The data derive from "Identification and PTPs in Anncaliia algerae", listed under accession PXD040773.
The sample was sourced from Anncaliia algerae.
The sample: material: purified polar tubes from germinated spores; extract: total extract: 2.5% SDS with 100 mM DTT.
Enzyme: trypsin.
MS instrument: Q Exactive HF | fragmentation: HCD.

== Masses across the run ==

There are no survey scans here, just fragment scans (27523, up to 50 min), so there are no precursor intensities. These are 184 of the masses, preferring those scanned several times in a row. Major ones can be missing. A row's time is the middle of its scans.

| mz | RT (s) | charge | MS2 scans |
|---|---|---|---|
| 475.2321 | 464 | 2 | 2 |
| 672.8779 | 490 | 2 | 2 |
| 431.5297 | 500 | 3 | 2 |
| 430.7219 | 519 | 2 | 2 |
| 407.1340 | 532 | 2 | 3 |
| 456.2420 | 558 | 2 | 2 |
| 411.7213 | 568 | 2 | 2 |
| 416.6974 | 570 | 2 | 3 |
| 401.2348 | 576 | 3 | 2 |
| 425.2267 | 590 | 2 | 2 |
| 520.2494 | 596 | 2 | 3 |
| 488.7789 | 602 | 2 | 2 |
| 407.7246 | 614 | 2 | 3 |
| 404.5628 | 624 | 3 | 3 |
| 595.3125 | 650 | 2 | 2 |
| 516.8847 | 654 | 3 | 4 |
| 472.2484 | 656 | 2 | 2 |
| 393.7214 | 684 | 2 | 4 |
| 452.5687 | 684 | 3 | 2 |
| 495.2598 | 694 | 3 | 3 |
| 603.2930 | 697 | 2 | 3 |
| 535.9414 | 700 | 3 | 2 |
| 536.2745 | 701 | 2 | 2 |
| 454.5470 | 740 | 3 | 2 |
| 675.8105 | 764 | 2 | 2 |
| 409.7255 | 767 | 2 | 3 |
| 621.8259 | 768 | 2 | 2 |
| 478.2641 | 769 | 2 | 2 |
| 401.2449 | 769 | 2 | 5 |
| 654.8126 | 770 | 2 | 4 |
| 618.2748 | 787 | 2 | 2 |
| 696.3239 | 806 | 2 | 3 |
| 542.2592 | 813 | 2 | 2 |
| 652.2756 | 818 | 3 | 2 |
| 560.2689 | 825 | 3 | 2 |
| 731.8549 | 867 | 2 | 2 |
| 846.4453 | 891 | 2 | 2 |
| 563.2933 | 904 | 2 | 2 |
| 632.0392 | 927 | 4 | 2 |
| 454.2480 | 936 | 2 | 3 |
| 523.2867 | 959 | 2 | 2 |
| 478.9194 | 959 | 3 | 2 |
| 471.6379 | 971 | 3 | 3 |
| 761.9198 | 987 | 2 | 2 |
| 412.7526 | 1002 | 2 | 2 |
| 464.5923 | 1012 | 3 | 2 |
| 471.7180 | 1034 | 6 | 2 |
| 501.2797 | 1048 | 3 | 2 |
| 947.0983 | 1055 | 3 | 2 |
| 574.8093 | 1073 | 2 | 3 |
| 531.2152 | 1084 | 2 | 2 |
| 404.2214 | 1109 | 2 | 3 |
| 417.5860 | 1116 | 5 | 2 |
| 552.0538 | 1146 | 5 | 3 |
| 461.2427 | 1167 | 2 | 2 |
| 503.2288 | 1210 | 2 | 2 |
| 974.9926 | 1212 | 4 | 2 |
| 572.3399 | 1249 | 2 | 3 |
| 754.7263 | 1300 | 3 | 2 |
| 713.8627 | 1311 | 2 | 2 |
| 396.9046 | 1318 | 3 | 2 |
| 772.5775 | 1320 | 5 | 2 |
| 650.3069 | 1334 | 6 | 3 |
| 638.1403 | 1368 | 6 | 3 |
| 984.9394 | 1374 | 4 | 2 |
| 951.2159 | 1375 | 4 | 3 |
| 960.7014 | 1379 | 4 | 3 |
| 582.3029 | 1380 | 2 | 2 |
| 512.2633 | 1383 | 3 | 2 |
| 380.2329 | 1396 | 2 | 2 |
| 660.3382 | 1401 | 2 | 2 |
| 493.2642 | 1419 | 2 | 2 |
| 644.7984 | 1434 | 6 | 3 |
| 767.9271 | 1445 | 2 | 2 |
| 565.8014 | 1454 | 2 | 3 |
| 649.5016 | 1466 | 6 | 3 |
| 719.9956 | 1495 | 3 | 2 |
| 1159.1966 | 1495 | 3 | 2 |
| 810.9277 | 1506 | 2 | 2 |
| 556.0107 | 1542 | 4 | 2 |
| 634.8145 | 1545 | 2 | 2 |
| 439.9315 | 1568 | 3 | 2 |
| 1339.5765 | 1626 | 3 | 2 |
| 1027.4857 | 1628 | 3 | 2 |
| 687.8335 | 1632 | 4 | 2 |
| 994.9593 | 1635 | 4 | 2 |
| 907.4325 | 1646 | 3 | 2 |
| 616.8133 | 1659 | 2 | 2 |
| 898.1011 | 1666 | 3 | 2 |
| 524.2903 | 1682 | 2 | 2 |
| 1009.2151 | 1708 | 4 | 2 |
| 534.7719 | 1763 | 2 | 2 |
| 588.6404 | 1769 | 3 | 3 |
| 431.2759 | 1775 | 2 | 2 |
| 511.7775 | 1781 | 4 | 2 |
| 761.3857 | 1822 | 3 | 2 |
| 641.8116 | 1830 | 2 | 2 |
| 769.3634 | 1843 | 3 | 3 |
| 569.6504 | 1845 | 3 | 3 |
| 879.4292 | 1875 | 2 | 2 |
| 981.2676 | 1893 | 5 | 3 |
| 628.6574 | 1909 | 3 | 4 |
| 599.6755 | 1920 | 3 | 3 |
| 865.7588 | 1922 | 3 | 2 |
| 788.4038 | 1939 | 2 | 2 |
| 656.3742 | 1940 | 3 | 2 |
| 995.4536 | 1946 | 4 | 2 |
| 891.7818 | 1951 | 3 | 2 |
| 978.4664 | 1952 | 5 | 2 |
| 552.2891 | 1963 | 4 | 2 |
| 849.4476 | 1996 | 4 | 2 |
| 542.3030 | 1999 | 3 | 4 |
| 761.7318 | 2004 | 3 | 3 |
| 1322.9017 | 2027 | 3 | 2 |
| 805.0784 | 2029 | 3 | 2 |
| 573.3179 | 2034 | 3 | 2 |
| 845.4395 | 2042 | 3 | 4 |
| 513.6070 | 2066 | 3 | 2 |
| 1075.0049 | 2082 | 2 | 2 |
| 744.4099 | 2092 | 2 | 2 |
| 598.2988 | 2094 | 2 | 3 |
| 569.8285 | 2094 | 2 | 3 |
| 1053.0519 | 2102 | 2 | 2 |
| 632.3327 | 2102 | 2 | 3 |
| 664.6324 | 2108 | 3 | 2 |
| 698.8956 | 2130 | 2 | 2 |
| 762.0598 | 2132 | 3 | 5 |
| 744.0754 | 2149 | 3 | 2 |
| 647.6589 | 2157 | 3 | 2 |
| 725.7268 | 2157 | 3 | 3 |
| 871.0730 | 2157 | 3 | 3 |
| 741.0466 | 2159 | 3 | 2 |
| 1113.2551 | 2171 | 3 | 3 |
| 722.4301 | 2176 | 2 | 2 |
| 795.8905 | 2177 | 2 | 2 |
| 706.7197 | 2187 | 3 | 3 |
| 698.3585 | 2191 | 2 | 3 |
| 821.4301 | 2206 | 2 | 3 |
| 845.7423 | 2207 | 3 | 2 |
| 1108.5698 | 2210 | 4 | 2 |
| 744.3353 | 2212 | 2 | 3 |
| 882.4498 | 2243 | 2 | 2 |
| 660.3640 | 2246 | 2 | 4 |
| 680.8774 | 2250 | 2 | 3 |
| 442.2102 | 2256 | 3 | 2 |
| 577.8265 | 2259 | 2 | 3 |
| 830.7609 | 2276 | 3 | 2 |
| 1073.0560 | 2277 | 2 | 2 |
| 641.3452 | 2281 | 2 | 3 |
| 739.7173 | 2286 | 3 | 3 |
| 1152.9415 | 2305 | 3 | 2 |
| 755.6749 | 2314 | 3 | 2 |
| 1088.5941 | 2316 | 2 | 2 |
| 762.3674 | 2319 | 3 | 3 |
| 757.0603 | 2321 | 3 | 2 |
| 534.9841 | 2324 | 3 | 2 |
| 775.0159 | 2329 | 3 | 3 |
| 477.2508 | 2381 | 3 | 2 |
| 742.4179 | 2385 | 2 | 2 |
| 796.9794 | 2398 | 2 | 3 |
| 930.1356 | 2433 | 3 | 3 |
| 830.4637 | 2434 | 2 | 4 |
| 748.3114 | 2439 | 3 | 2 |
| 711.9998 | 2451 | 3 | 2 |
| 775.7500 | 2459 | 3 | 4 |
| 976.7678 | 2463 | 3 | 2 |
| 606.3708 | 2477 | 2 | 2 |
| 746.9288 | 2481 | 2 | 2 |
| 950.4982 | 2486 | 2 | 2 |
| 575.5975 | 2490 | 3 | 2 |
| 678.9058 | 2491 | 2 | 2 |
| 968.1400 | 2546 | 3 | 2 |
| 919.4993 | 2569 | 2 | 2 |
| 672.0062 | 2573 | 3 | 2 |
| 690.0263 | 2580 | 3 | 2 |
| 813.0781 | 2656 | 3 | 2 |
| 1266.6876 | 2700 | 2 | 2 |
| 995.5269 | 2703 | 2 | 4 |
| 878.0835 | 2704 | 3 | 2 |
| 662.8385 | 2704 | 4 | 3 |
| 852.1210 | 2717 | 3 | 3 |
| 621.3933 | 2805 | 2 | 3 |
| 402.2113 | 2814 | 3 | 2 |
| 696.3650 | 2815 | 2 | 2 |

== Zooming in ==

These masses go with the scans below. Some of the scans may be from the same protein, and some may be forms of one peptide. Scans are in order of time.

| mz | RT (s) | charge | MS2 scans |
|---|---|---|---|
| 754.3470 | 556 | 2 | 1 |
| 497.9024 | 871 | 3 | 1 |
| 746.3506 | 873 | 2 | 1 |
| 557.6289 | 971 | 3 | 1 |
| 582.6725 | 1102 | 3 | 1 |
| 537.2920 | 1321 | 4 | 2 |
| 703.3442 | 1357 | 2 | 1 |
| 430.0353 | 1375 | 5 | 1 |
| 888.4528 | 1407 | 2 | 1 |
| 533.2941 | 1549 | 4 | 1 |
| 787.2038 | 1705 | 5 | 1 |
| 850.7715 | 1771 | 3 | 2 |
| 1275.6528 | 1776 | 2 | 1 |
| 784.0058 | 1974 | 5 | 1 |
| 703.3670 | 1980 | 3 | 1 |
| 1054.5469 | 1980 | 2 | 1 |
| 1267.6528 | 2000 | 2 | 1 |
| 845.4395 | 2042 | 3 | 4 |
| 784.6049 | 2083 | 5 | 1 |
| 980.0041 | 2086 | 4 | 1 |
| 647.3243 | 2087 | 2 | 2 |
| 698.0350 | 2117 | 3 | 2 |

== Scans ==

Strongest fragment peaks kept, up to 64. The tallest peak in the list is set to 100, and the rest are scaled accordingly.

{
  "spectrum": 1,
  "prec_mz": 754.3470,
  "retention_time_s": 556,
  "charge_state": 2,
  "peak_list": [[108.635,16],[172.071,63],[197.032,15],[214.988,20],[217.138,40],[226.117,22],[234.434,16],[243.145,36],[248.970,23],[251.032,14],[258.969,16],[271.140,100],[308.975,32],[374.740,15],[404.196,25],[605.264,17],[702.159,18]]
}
Matches:
1) GNVISDM[Oxidation]KNEPC[Carbamidomethyl]K: 90%
Assigned peaks: y(3) at 404.196, b(2) at 172.071, b(3) at 271.140, a(3) at 243.145

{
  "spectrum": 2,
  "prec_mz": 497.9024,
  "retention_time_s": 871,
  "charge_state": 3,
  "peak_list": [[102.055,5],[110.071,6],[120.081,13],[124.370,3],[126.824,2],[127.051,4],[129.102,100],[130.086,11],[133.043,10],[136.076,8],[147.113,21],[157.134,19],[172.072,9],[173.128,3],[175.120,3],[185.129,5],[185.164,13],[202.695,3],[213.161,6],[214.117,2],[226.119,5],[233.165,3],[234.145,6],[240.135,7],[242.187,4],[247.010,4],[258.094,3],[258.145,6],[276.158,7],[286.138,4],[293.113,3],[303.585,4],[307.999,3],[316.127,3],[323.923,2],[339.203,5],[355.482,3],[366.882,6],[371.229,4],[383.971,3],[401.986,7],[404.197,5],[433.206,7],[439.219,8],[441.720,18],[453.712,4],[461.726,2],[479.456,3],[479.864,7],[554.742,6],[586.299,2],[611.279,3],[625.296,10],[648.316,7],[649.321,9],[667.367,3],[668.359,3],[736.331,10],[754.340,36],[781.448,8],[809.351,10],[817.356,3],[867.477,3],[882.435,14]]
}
Matches:
1) GNVISDMKNEPC[Carbamidomethyl]K: 90%
Assigned peaks: y(1) at 147.113, y(3) at 404.197, y(7)++ at 453.712, y(9)++ at 554.742, y(10)++ at 611.279, b(2) at 172.072, y(1)-H2O at 129.102, y(1)-NH3 at 130.086, E immonium at 102.055, C(cam) immonium at 133.043

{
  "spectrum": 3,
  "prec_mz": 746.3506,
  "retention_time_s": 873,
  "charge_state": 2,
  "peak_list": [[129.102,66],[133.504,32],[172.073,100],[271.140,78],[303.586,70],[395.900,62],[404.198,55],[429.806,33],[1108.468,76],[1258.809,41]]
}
Against scan 1, this peptide measures about 15.99 Da lighter. Recurring here: that scan's b(2), b(3) and y(3).
Matches:
1) GNVISDMKNEPC[Carbamidomethyl]K: 90%
Assigned peaks: y(3) at 404.198, y(9) at 1108.468, b(2) at 172.073, b(3) at 271.140, y(1)-H2O at 129.102

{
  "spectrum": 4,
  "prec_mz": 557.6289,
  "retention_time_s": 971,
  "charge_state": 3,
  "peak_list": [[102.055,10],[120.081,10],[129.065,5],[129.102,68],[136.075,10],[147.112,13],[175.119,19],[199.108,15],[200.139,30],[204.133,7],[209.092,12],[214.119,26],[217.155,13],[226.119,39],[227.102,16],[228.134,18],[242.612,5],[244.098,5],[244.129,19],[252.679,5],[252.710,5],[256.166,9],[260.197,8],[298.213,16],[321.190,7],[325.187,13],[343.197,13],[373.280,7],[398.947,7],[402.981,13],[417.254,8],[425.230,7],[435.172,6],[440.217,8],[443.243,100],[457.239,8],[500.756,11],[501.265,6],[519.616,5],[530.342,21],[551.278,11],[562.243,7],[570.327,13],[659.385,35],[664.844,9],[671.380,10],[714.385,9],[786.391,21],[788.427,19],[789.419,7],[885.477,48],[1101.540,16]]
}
Matches:
1) DKVNITDPEELNKR: 99%
Assigned peaks: y(1) at 175.119, y(3) at 417.254, y(4) at 530.342, y(5) at 659.385, y(6) at 788.427, y(7) at 885.477, y(7)++ at 443.243, y(8)++ at 500.756, y(9) at 1101.540, y(9)++ at 551.278, y(11)++ at 664.844, y(12)++ at 714.385, b(2) at 244.129, b(3) at 343.197, b(4) at 457.239, b(5) at 570.327, b(6) at 671.380, b(7) at 786.391, y(5)-H2O++ at 321.190, b(2)-H2O at 226.119, b(2)-NH3 at 227.102, b(3)-H2O at 325.187, b(4)-NH3 at 440.217, int(NI-CO) at 200.139, int(VN) at 214.119, int(NI) at 228.134, E immonium at 102.055

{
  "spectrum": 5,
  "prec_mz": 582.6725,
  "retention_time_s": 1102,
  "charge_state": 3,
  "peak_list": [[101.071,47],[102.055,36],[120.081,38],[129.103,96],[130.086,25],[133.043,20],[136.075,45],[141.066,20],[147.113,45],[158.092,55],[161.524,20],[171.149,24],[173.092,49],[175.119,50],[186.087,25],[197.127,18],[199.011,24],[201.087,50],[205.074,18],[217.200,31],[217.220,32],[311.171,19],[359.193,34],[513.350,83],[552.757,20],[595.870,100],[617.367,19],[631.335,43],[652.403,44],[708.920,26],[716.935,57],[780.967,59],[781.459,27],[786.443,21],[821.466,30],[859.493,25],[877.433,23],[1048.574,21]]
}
Matches:
1) NAQEIPIRPVDKPLR: 90%
Assigned peaks: y(1) at 175.119, y(4) at 513.350, y(10)++ at 595.870, y(12)++ at 716.935, y(13)++ at 780.967, b(2) at 186.087, b(14)++ at 786.443, a(2) at 158.092, Q immonium at 101.071, E immonium at 102.055

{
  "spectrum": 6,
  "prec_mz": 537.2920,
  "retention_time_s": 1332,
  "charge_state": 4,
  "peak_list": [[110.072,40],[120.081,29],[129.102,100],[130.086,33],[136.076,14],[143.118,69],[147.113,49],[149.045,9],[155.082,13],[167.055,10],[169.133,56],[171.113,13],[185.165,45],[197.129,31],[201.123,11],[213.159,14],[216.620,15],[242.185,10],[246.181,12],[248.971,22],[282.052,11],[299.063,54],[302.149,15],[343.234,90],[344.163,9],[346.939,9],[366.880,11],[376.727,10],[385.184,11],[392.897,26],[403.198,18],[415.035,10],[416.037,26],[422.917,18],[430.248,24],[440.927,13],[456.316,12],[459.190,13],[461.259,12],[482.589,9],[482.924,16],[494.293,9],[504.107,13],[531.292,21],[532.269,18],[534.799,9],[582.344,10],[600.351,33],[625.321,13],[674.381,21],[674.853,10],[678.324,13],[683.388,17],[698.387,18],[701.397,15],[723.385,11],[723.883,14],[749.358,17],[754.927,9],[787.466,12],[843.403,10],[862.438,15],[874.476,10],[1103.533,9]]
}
Matches:
1) GIKPGFTPVM[Oxidation]DLGSHHIPVK: 99%
Assigned peaks: y(1) at 147.113, y(2) at 246.181, y(3) at 343.234, y(4) at 456.316, y(9)++ at 494.293, y(11)++ at 625.321, y(12)++ at 674.853, y(13)++ at 723.385, y(13)+++ at 482.589, b(2) at 171.113, b(6) at 600.351, b(7) at 701.397, y(1)-H2O at 129.102, y(1)-NH3 at 130.086, b(6)-H2O at 582.344, b(7)-H2O at 683.388, a(2) at 143.118, int(PGF) at 302.149, int(PVM[Oxidation]) at 344.163, int(PGFT) at 403.198, int(KPGF) at 430.248, int(PVM[Oxidation]D) at 459.190, H immonium at 110.072, F immonium at 120.081, y(13)+++ isotope at 482.924, y(13)++ isotope at 723.883

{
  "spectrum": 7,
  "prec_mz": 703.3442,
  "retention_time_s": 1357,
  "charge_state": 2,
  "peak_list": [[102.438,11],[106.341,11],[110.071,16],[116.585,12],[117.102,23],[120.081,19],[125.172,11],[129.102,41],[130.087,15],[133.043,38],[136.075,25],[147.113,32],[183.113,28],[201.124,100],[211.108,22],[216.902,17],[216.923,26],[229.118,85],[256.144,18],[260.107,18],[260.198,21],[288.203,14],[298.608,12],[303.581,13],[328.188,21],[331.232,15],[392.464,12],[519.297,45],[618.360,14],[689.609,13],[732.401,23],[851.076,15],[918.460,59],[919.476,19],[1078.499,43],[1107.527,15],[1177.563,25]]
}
Matches:
1) EVVC[Carbamidomethyl]GENVGMALK: 99%
Assigned peaks: y(1) at 147.113, y(2) at 260.198, y(3) at 331.232, y(5) at 519.297, y(6) at 618.360, y(7) at 732.401, y(9) at 918.460, y(10) at 1078.499, y(11) at 1177.563, b(2) at 229.118, b(3) at 328.188, y(1)-H2O at 129.102, y(1)-NH3 at 130.087, b(2)-H2O at 211.108, a(2) at 201.124, int(VC[Carbamidomethyl]) at 260.107, C(cam) immonium at 133.043

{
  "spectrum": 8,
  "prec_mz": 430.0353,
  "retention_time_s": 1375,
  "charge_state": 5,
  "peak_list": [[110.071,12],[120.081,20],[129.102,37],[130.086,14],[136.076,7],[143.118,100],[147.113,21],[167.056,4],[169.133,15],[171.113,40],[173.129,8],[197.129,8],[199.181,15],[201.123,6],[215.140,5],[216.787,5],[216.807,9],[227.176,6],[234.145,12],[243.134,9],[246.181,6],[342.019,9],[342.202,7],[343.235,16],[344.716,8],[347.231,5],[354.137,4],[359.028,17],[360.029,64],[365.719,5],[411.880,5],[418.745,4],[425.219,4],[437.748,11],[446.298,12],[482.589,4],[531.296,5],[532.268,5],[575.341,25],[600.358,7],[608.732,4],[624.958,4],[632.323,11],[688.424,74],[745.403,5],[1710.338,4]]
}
Same neutral mass as scan 6, in a different charge state. The peaks in common include that scan's b(2), b(6), y(1), y(2), y(3) and y(13)+++.
Matches:
1) GIKPGFTPVM[Oxidation]DLGSHHIPVK: 90%
Assigned peaks: y(1) at 147.113, y(2) at 246.181, y(3) at 343.235, y(6)++ at 365.719, y(8)++ at 437.748, y(13)+++ at 482.589, b(2) at 171.113, b(6) at 600.358, y(1)-H2O at 129.102, y(1)-NH3 at 130.086, b(7)-H2O++ at 342.202, a(2) at 143.118, H immonium at 110.071, F immonium at 120.081

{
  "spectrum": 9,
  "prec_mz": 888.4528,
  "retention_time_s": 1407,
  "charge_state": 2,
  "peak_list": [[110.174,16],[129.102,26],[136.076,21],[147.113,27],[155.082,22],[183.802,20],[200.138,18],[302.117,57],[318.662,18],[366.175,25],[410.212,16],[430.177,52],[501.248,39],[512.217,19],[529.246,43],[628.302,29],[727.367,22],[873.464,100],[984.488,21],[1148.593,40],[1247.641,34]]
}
Matches:
1) PGM[Oxidation]QVVFQPSGVTGEVK: 85%
2) something unlisted: 15%
Assigned peaks: y(1) at 147.113, y(9) at 873.464, y(11) at 1148.593, y(12) at 1247.641, b(2) at 155.082, b(3) at 302.117, b(4) at 430.177, b(5) at 529.246, b(6) at 628.302, y(1)-H2O at 129.102, y(10)-NH3 at 984.488, b(4)-CH4SO at 366.175, b(5)-NH3 at 512.217, a(5) at 501.248

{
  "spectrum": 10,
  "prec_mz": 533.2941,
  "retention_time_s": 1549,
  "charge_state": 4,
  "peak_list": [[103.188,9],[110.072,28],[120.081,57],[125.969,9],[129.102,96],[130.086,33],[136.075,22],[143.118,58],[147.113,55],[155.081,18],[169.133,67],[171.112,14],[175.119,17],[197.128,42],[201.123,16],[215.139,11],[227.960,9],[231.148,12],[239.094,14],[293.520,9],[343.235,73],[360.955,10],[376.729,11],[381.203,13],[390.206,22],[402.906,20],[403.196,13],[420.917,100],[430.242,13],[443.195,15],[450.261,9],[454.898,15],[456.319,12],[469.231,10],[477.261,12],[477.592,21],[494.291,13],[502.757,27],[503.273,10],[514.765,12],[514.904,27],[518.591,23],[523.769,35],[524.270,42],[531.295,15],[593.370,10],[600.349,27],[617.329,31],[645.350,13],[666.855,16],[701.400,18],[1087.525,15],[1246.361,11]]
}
Against scan 6, this peptide measures about 15.99 Da lighter. Recurring here: scan 6's b(2), b(6), b(7), y(1), y(3), y(4) and y(9)++. Moved by the same mass, divided by the ion's charge: scan 6's y(11)++ to 617.329, y(12)++ to 666.855, y(13)+++ to 477.261.
Matches:
1) GIKPGFTPVMDLGSHHIPVK: 99%
Assigned peaks: y(1) at 147.113, y(3) at 343.235, y(4) at 456.319, y(5) at 593.370, y(9)++ at 494.291, y(11)++ at 617.329, y(12)++ at 666.855, y(13)+++ at 477.261, b(2) at 171.112, b(6) at 600.349, b(7) at 701.400, y(1)-H2O at 129.102, y(1)-NH3 at 130.086, a(2) at 143.118, int(PGFT) at 403.196, int(KPGF) at 430.242, int(PVMD) at 443.195, H immonium at 110.072, F immonium at 120.081

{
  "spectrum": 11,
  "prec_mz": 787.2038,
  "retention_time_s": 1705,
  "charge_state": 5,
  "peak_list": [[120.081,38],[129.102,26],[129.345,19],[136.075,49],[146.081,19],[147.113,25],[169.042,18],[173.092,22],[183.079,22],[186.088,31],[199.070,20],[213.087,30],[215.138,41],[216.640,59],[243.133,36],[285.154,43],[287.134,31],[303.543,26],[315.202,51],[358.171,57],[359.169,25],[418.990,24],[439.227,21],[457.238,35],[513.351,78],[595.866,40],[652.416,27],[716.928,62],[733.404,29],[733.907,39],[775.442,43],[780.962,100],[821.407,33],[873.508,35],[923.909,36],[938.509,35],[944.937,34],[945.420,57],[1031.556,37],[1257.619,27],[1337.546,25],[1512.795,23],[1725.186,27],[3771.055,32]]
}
Against scan 5, this peptide measures about 2185.99 Da heavier. The peaks in common include that scan's y(4), y(10)++, y(12)++ and y(13)++.
Matches:
1) TANAVVDENGSIM[Oxidation]IHTLEGAM[Oxidation]NAQEIPIRPVDKPLR: 90%
Assigned peaks: y(4) at 513.351, y(10)++ at 595.866, y(11)++ at 652.416, y(12)++ at 716.928, y(13)++ at 780.962, y(15)++ at 873.508, b(2) at 173.092, b(3) at 287.134, b(4) at 358.171, b(5) at 457.238, y(16)-NH3++ at 938.509, b(5)-H2O at 439.227, int(NAV) at 285.154

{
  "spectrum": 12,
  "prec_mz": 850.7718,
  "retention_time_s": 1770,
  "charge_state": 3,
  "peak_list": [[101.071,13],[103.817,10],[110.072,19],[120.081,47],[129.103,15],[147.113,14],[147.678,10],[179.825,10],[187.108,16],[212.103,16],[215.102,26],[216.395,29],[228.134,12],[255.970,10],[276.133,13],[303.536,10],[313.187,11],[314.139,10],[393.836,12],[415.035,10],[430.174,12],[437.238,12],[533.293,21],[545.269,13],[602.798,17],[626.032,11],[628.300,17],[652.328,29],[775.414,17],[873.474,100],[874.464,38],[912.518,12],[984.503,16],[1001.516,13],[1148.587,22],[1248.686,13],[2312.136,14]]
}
Relative to scan 9, this peptide measures about 774.40 Da heavier. Recurring here: scan 9's y(1), y(9) and y(11).
Matches:
1) VDSGFIRPGM[Oxidation]QVVFQPSGVTGEVK: 90%
Assigned peaks: y(1) at 147.113, y(5) at 533.293, y(9) at 873.474, y(9)++ at 437.238, y(10) at 1001.516, y(11) at 1148.587, b(2) at 215.102, b(7) at 775.414, b(11)++ at 602.798, b(12)++ at 652.328, y(1)-H2O at 129.103, y(10)-NH3 at 984.503, a(2) at 187.108, int(QV) at 228.134, int(FQ) at 276.133, int(PGM[Oxidation]Q) at 430.174, Q immonium at 101.071, F immonium at 120.081

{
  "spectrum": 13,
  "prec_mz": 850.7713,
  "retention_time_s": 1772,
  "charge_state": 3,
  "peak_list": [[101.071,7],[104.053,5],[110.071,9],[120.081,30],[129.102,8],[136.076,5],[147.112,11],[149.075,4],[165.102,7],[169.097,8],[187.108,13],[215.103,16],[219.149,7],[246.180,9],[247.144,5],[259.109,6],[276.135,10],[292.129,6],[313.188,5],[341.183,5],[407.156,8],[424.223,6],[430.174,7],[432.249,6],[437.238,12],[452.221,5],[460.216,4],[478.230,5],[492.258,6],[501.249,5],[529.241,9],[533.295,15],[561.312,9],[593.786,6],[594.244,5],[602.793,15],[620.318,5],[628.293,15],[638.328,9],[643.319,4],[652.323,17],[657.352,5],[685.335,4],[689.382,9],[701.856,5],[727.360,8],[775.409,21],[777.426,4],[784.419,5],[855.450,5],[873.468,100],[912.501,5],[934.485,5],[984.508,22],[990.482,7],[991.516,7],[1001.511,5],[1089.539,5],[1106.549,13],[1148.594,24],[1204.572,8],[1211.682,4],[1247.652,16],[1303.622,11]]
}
Same precursor as scan 12 and at about the same time. Recurring here: scan 12's b(11)++, b(12)++, y(1), y(5), y(9), y(9)++, y(10) and y(11).
Matches:
1) VDSGFIRPGM[Oxidation]QVVFQPSGVTGEVK: 98%
Assigned peaks: y(1) at 147.112, y(2) at 246.180, y(4) at 432.249, y(5) at 533.295, y(7) at 689.382, y(9) at 873.468, y(9)++ at 437.238, y(10) at 1001.511, y(11) at 1148.594, y(12) at 1247.652, b(2) at 215.103, b(7) at 775.409, b(11) at 1204.572, b(11)++ at 602.793, b(12) at 1303.622, b(12)++ at 652.323, b(13)++ at 701.856, y(1)-H2O at 129.102, y(10)-NH3 at 984.508, y(10)-H2O++ at 492.258, b(8)-NH3 at 855.450, b(11)-H2O++ at 593.786, b(12)-H2O++ at 643.319, a(2) at 187.108, int(VF-CO) at 219.149, int(VF) at 247.144, int(FQ) at 276.135, int(SGF) at 292.129, int(PSGV) at 341.183, int(DSGF) at 407.156, int(PGM[Oxidation]Q) at 430.174, int(FQPS) at 460.216, int(PGM[Oxidation]QV) at 529.241, Q immonium at 101.071, M immonium at 104.053, F immonium at 120.081

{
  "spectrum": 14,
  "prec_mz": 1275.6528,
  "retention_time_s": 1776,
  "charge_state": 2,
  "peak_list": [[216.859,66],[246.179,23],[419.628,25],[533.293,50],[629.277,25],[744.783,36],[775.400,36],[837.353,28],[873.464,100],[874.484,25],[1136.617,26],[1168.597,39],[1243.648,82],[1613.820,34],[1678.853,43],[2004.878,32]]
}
Same neutral mass as scan 13, at another charge and at about the same time. The peaks in common include scan 13's b(7), y(2), y(5) and y(9).
Matches:
1) VDSGFIRPGM[Oxidation]QVVFQPSGVTGEVK: 90%
Assigned peaks: y(2) at 246.179, y(5) at 533.293, y(9) at 873.464, y(16) at 1678.853, y(22)++ at 1168.597, b(7) at 775.400, p-CH4SO++ at 1243.648

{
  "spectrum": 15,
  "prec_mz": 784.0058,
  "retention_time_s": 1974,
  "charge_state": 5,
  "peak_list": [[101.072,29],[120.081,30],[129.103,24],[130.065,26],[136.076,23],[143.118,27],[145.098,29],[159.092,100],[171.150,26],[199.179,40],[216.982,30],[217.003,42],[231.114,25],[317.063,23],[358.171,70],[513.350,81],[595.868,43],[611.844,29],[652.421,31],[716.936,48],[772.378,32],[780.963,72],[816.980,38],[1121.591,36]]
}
Matches:
1) TANAVVDENGSIMIHTLEGAM[Oxidation]NAQEIPIRPVDKPLR: 30%
2) TANAVVDENGSIM[Oxidation]IHTLEGAMNAQEIPIRPVDKPLR: 30%
3) something unlisted: 40%
These differ only in where the modification sits.
Assigned peaks under the best match: y(4) at 513.350, y(10)++ at 595.868, y(11)++ at 652.421, y(12)++ at 716.936, y(13)++ at 780.963, b(4) at 358.171, a(2) at 145.098, Q immonium at 101.072

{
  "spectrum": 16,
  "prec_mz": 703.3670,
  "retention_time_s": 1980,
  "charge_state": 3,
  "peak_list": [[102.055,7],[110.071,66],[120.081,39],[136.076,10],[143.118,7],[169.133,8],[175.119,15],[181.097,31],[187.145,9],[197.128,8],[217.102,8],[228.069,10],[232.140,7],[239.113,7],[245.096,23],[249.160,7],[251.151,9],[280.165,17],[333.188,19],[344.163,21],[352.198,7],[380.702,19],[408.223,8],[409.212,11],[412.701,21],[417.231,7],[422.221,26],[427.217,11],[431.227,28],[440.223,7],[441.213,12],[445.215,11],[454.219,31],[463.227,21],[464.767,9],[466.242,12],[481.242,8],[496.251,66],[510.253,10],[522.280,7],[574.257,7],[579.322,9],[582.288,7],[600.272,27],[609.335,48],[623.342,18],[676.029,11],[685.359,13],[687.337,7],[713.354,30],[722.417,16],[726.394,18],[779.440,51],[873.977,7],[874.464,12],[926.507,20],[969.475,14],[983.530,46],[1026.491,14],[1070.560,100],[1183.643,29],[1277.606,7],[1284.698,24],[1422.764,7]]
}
Matches:
1) M[Oxidation]PVTEIHTISGFGLIYTGR: 99%
Assigned peaks: y(1) at 175.119, y(2) at 232.140, y(3) at 333.188, y(4) at 496.251, y(5) at 609.335, y(6) at 722.417, y(7) at 779.440, y(8) at 926.507, y(9) at 983.530, y(10) at 1070.560, y(11) at 1183.643, y(12) at 1284.698, b(2) at 245.096, b(3) at 344.163, b(4) at 445.215, b(5) at 574.257, b(6) at 687.337, b(7)++ at 412.701, b(8)++ at 463.227, b(2)-CH4SO at 181.097, b(3)-CH4SO at 280.165, b(5)-CH4SO at 510.253, b(6)-CH4SO at 623.342, b(8)-H2O++ at 454.219, a(2) at 217.102, int(PV-CO) at 169.133, int(PV) at 197.128, int(HT) at 239.113, int(IH) at 251.151, int(IHT) at 352.198, int(PVTE) at 427.217, int(TEIH) at 481.242, E immonium at 102.055, H immonium at 110.071, F immonium at 120.081, Y immonium at 136.076

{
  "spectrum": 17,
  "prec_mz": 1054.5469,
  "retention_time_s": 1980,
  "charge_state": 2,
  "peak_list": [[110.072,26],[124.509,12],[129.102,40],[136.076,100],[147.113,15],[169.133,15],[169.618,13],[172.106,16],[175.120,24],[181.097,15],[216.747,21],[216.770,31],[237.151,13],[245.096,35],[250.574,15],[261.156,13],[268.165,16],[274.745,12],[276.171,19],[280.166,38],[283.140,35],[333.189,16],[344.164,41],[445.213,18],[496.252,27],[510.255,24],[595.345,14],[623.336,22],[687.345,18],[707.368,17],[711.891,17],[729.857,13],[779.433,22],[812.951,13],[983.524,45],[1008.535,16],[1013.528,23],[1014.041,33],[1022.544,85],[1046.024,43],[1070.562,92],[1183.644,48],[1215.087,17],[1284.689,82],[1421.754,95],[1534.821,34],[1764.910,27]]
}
The same neutral mass as scan 16, in a different charge state and at about the same time. The peaks in common include scan 16's y(1), y(3), y(4), y(7), y(9), y(10), y(11) and y(12).
Matches:
1) M[Oxidation]PVTEIHTISGFGLIYTGR: 99%
Assigned peaks: y(1) at 175.120, y(3) at 333.189, y(4) at 496.252, y(7) at 779.433, y(9) at 983.524, y(10) at 1070.562, y(11) at 1183.644, y(12) at 1284.689, y(13) at 1421.754, y(14) at 1534.821, y(16) at 1764.910, b(2) at 245.096, b(3) at 344.164, b(4) at 445.213, b(6) at 687.345, b(2)-CH4SO at 181.097, b(3)-CH4SO at 280.166, b(5)-CH4SO at 510.255, b(6)-CH4SO at 623.336, p-CH4SO++ at 1022.544, p-NH3++ at 1046.024, H immonium at 110.072, Y immonium at 136.076

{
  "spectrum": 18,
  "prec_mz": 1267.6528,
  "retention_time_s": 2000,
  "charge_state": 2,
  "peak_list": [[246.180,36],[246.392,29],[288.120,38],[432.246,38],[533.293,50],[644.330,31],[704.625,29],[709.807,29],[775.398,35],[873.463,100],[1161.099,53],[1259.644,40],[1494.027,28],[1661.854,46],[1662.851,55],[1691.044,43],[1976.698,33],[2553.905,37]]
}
Against scan 14, the neutral mass is about 16.00 Da lighter. Shared peaks include scan 14's b(7), y(2), y(5) and y(9). Shifted by that mass: that scan's y(16) to 1662.851.
Matches:
1) VDSGFIRPGMQVVFQPSGVTGEVK: 90%
Assigned peaks: y(2) at 246.180, y(4) at 432.246, y(5) at 533.293, y(9) at 873.463, y(16) at 1662.851, b(7) at 775.398, b(12)++ at 644.330, b(15) at 1661.854, int(TGE) at 288.120

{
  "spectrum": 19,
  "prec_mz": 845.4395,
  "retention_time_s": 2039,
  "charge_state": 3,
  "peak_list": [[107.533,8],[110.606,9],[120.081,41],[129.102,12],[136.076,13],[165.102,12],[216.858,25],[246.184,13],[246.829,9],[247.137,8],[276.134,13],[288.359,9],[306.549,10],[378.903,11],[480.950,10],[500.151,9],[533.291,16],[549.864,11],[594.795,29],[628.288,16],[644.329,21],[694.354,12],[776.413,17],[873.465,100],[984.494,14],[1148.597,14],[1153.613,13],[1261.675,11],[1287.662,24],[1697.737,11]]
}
The same neutral mass as scan 18, at another charge. The peaks in common include that scan's b(12)++, y(2), y(5) and y(9).
Matches:
1) VDSGFIRPGMQVVFQPSGVTGEVK: 90%
Assigned peaks: y(2) at 246.184, y(5) at 533.291, y(8) at 776.413, y(9) at 873.465, y(11) at 1148.597, b(11)++ at 594.795, b(12) at 1287.662, b(12)++ at 644.329, y(1)-H2O at 129.102, y(10)-NH3 at 984.494, int(FQ) at 276.134, F immonium at 120.081

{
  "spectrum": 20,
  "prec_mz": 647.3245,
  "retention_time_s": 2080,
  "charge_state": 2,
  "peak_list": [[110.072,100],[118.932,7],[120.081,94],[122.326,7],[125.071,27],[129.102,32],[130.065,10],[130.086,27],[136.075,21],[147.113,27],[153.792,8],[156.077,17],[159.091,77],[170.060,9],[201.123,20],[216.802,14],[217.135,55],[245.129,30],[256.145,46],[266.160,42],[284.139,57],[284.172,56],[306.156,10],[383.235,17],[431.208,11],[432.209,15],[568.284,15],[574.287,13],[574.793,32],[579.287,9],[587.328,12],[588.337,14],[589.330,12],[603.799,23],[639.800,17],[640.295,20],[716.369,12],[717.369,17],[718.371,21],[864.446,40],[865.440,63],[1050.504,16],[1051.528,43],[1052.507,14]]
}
Matches:
1) FPWFEGFVHK: 99%
Assigned peaks: y(1) at 147.113, y(2) at 284.172, y(3) at 383.235, y(5) at 587.328, y(6) at 716.369, b(2) at 245.129, b(3) at 431.208, y(1)-H2O at 129.102, y(1)-NH3 at 130.086, y(2)-H2O at 266.160, a(2) at 217.135, int(PW-CO) at 256.145, int(PW) at 284.139, H immonium at 110.072, F immonium at 120.081, W immonium at 159.091

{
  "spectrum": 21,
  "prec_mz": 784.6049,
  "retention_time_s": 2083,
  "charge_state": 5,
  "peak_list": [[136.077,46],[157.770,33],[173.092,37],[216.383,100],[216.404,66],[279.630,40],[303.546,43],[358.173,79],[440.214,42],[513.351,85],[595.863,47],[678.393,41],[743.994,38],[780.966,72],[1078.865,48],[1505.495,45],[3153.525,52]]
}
Matches:
1) TANAVVDEN[Deamidated]GSIM[Oxidation]IHTLEGAMNAQEIPIRPVDKPLR via the M+2 peak: 50%
2) TANAVVDENGSIM[Oxidation]IHTLEGAMN[Deamidated]AQEIPIRPVDKPLR via the M+2 peak: 5%
3) something unlisted: 45%
Assigned peaks under the best match: y(4) at 513.351, y(13)++ at 780.966, b(2) at 173.092, b(4) at 358.173, b(5)-NH3 at 440.214, int(PIRPVD) at 678.393

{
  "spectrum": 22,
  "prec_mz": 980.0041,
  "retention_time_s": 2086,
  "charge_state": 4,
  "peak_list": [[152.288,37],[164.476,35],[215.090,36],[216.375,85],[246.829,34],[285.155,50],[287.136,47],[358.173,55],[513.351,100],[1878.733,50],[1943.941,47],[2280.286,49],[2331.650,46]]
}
Matches:
1) TANAVVDEN[Deamidated]GSIM[Oxidation]IHTLEGAMNAQEIPIRPVDKPLR: 40%
2) TANAVVDENGSIM[Oxidation]IHTLEGAMN[Deamidated]AQEIPIRPVDKPLR: 5%
3) TANAVVDENGSIMIHTLEGAM[Oxidation]NAQEIPIRPVDKPLR via the M+1 peak: 5%
4) TANAVVDENGSIM[Oxidation]IHTLEGAMNAQEIPIRPVDKPLR via the M+1 peak: 5%
5) something unlisted: 45%
Assigned peaks under the best match: y(4) at 513.351, b(3) at 287.136, b(4) at 358.173, int(NAV) at 285.155

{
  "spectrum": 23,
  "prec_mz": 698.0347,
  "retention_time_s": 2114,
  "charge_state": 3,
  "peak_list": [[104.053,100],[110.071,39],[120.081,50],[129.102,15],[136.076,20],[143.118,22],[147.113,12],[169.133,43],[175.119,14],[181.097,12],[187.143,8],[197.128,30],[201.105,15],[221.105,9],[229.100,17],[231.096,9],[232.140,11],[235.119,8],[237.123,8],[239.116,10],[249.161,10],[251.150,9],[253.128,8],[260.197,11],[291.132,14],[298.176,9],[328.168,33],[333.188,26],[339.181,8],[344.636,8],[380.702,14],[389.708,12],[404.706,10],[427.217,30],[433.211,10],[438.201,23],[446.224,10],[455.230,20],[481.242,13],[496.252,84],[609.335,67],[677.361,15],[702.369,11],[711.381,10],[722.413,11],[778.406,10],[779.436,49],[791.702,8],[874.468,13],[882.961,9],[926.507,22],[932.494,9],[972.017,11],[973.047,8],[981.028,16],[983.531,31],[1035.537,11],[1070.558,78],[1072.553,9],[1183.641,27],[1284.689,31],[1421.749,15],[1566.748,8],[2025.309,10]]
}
Against scan 16, the neutral mass is about 16.00 Da lighter. Shared peaks include that scan's y(5), y(6), y(7), y(8), y(9), y(10), y(11) and y(12). Moved by the same mass, divided by the ion's charge: scan 16's b(2) to 229.100, b(3) to 328.168, b(7)++ to 404.706, b(8)++ to 455.230.
Matches:
1) MPVTEIHTISGFGLIYTGR: 99%
Assigned peaks: y(1) at 175.119, y(2) at 232.140, y(3) at 333.188, y(4) at 496.252, y(5) at 609.335, y(6) at 722.413, y(7) at 779.436, y(8) at 926.507, y(9) at 983.531, y(10) at 1070.558, y(11) at 1183.641, y(12) at 1284.689, y(13) at 1421.749, y(13)++ at 711.381, y(16)++ at 882.961, y(17)++ at 932.494, y(18)++ at 981.028, b(2) at 229.100, b(3) at 328.168, b(7)++ at 404.706, b(8)++ at 455.230, y(13)-H2O++ at 702.369, y(18)-H2O++ at 972.017, b(8)-H2O++ at 446.224, a(2) at 201.105, int(PV-CO) at 169.133, int(PV) at 197.128, int(TE) at 231.096, int(IH) at 251.150, int(PVT) at 298.176, int(PVTE) at 427.217, int(TEIH) at 481.242, int(PVTEIH) at 677.361, M immonium at 104.053, H immonium at 110.071, F immonium at 120.081, Y immonium at 136.076

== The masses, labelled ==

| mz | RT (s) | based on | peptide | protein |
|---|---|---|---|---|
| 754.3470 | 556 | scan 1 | GNVISDM[Oxidation]KNEPC[Carbamidomethyl]K | Tr-type G domain-containing protein (A0A059EYL3) |
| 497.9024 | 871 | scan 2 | GNVISDMKNEPC[Carbamidomethyl]K | Tr-type G domain-containing protein (A0A059EYL3) |
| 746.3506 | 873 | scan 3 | GNVISDMKNEPC[Carbamidomethyl]K | Tr-type G domain-containing protein (A0A059EYL3) |
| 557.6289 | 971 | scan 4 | DKVNITDPEELNKR | Tr-type G domain-containing protein (A0A059EYL3) |
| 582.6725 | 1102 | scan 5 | NAQEIPIRPVDKPLR | Tr-type G domain-containing protein (A0A059EYL3) |
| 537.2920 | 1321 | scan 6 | GIKPGFTPVM[Oxidation]DLGSHHIPVK | Tr-type G domain-containing protein (A0A059EYL3) |
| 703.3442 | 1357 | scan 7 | EVVC[Carbamidomethyl]GENVGMALK | Tr-type G domain-containing protein (A0A059EYL3) |
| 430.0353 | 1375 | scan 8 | GIKPGFTPVM[Oxidation]DLGSHHIPVK | Tr-type G domain-containing protein (A0A059EYL3) |
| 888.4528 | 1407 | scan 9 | PGM[Oxidation]QVVFQPSGVTGEVK | Tr-type G domain-containing protein (A0A059EYL3) |
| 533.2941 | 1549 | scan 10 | GIKPGFTPVMDLGSHHIPVK | Tr-type G domain-containing protein (A0A059EYL3) |
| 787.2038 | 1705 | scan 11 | TANAVVDENGSIM[Oxidation]IHTLEGAM[Oxidation]NAQEIPIRPVDKPLR | Tr-type G domain-containing protein (A0A059EYL3) |
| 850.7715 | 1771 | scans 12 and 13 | VDSGFIRPGM[Oxidation]QVVFQPSGVTGEVK | Tr-type G domain-containing protein (A0A059EYL3) |
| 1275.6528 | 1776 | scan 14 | VDSGFIRPGM[Oxidation]QVVFQPSGVTGEVK | Tr-type G domain-containing protein (A0A059EYL3) |
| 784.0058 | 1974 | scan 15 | TANAVVDENGSIMIHTLEGAM[Oxidation]NAQEIPIRPVDKPLR (only a guess) | Tr-type G domain-containing protein (A0A059EYL3), if the peptide is right |
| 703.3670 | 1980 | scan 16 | M[Oxidation]PVTEIHTISGFGLIYTGR | Tr-type G domain-containing protein (A0A059EYL3) |
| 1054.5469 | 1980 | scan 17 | M[Oxidation]PVTEIHTISGFGLIYTGR | Tr-type G domain-containing protein (A0A059EYL3) |
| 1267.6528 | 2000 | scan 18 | VDSGFIRPGMQVVFQPSGVTGEVK | Tr-type G domain-containing protein (A0A059EYL3) |
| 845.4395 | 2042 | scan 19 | VDSGFIRPGMQVVFQPSGVTGEVK | Tr-type G domain-containing protein (A0A059EYL3) |
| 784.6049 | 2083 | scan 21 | TANAVVDEN[Deamidated]GSIM[Oxidation]IHTLEGAMNAQEIPIRPVDKPLR via the M+2 peak (uncertain) | Tr-type G domain-containing protein (A0A059EYL3), if the peptide is right |
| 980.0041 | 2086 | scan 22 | TANAVVDEN[Deamidated]GSIM[Oxidation]IHTLEGAMNAQEIPIRPVDKPLR (only a guess) | Tr-type G domain-containing protein (A0A059EYL3), if the peptide is right |
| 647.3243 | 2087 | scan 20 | FPWFEGFVHK | Tr-type G domain-containing protein (A0A059EYL3) |
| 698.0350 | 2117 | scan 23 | MPVTEIHTISGFGLIYTGR | Tr-type G domain-containing protein (A0A059EYL3) |

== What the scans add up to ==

- Scans 1, 2, 3, 4, 5, 6, 7, 8, 9, 10, 11, 12, 13, 14, 16, 17, 18, 19, 20 and 23: 10 peptides of Tr-type G domain-containing protein (H312_02492, A0A059EYL3). These scans cover residues 209-218, 227-305, 316-328, 341-353, 370-389 and 401-414 of its 482 residues. Scans 15, 21 and 22 may belong here too.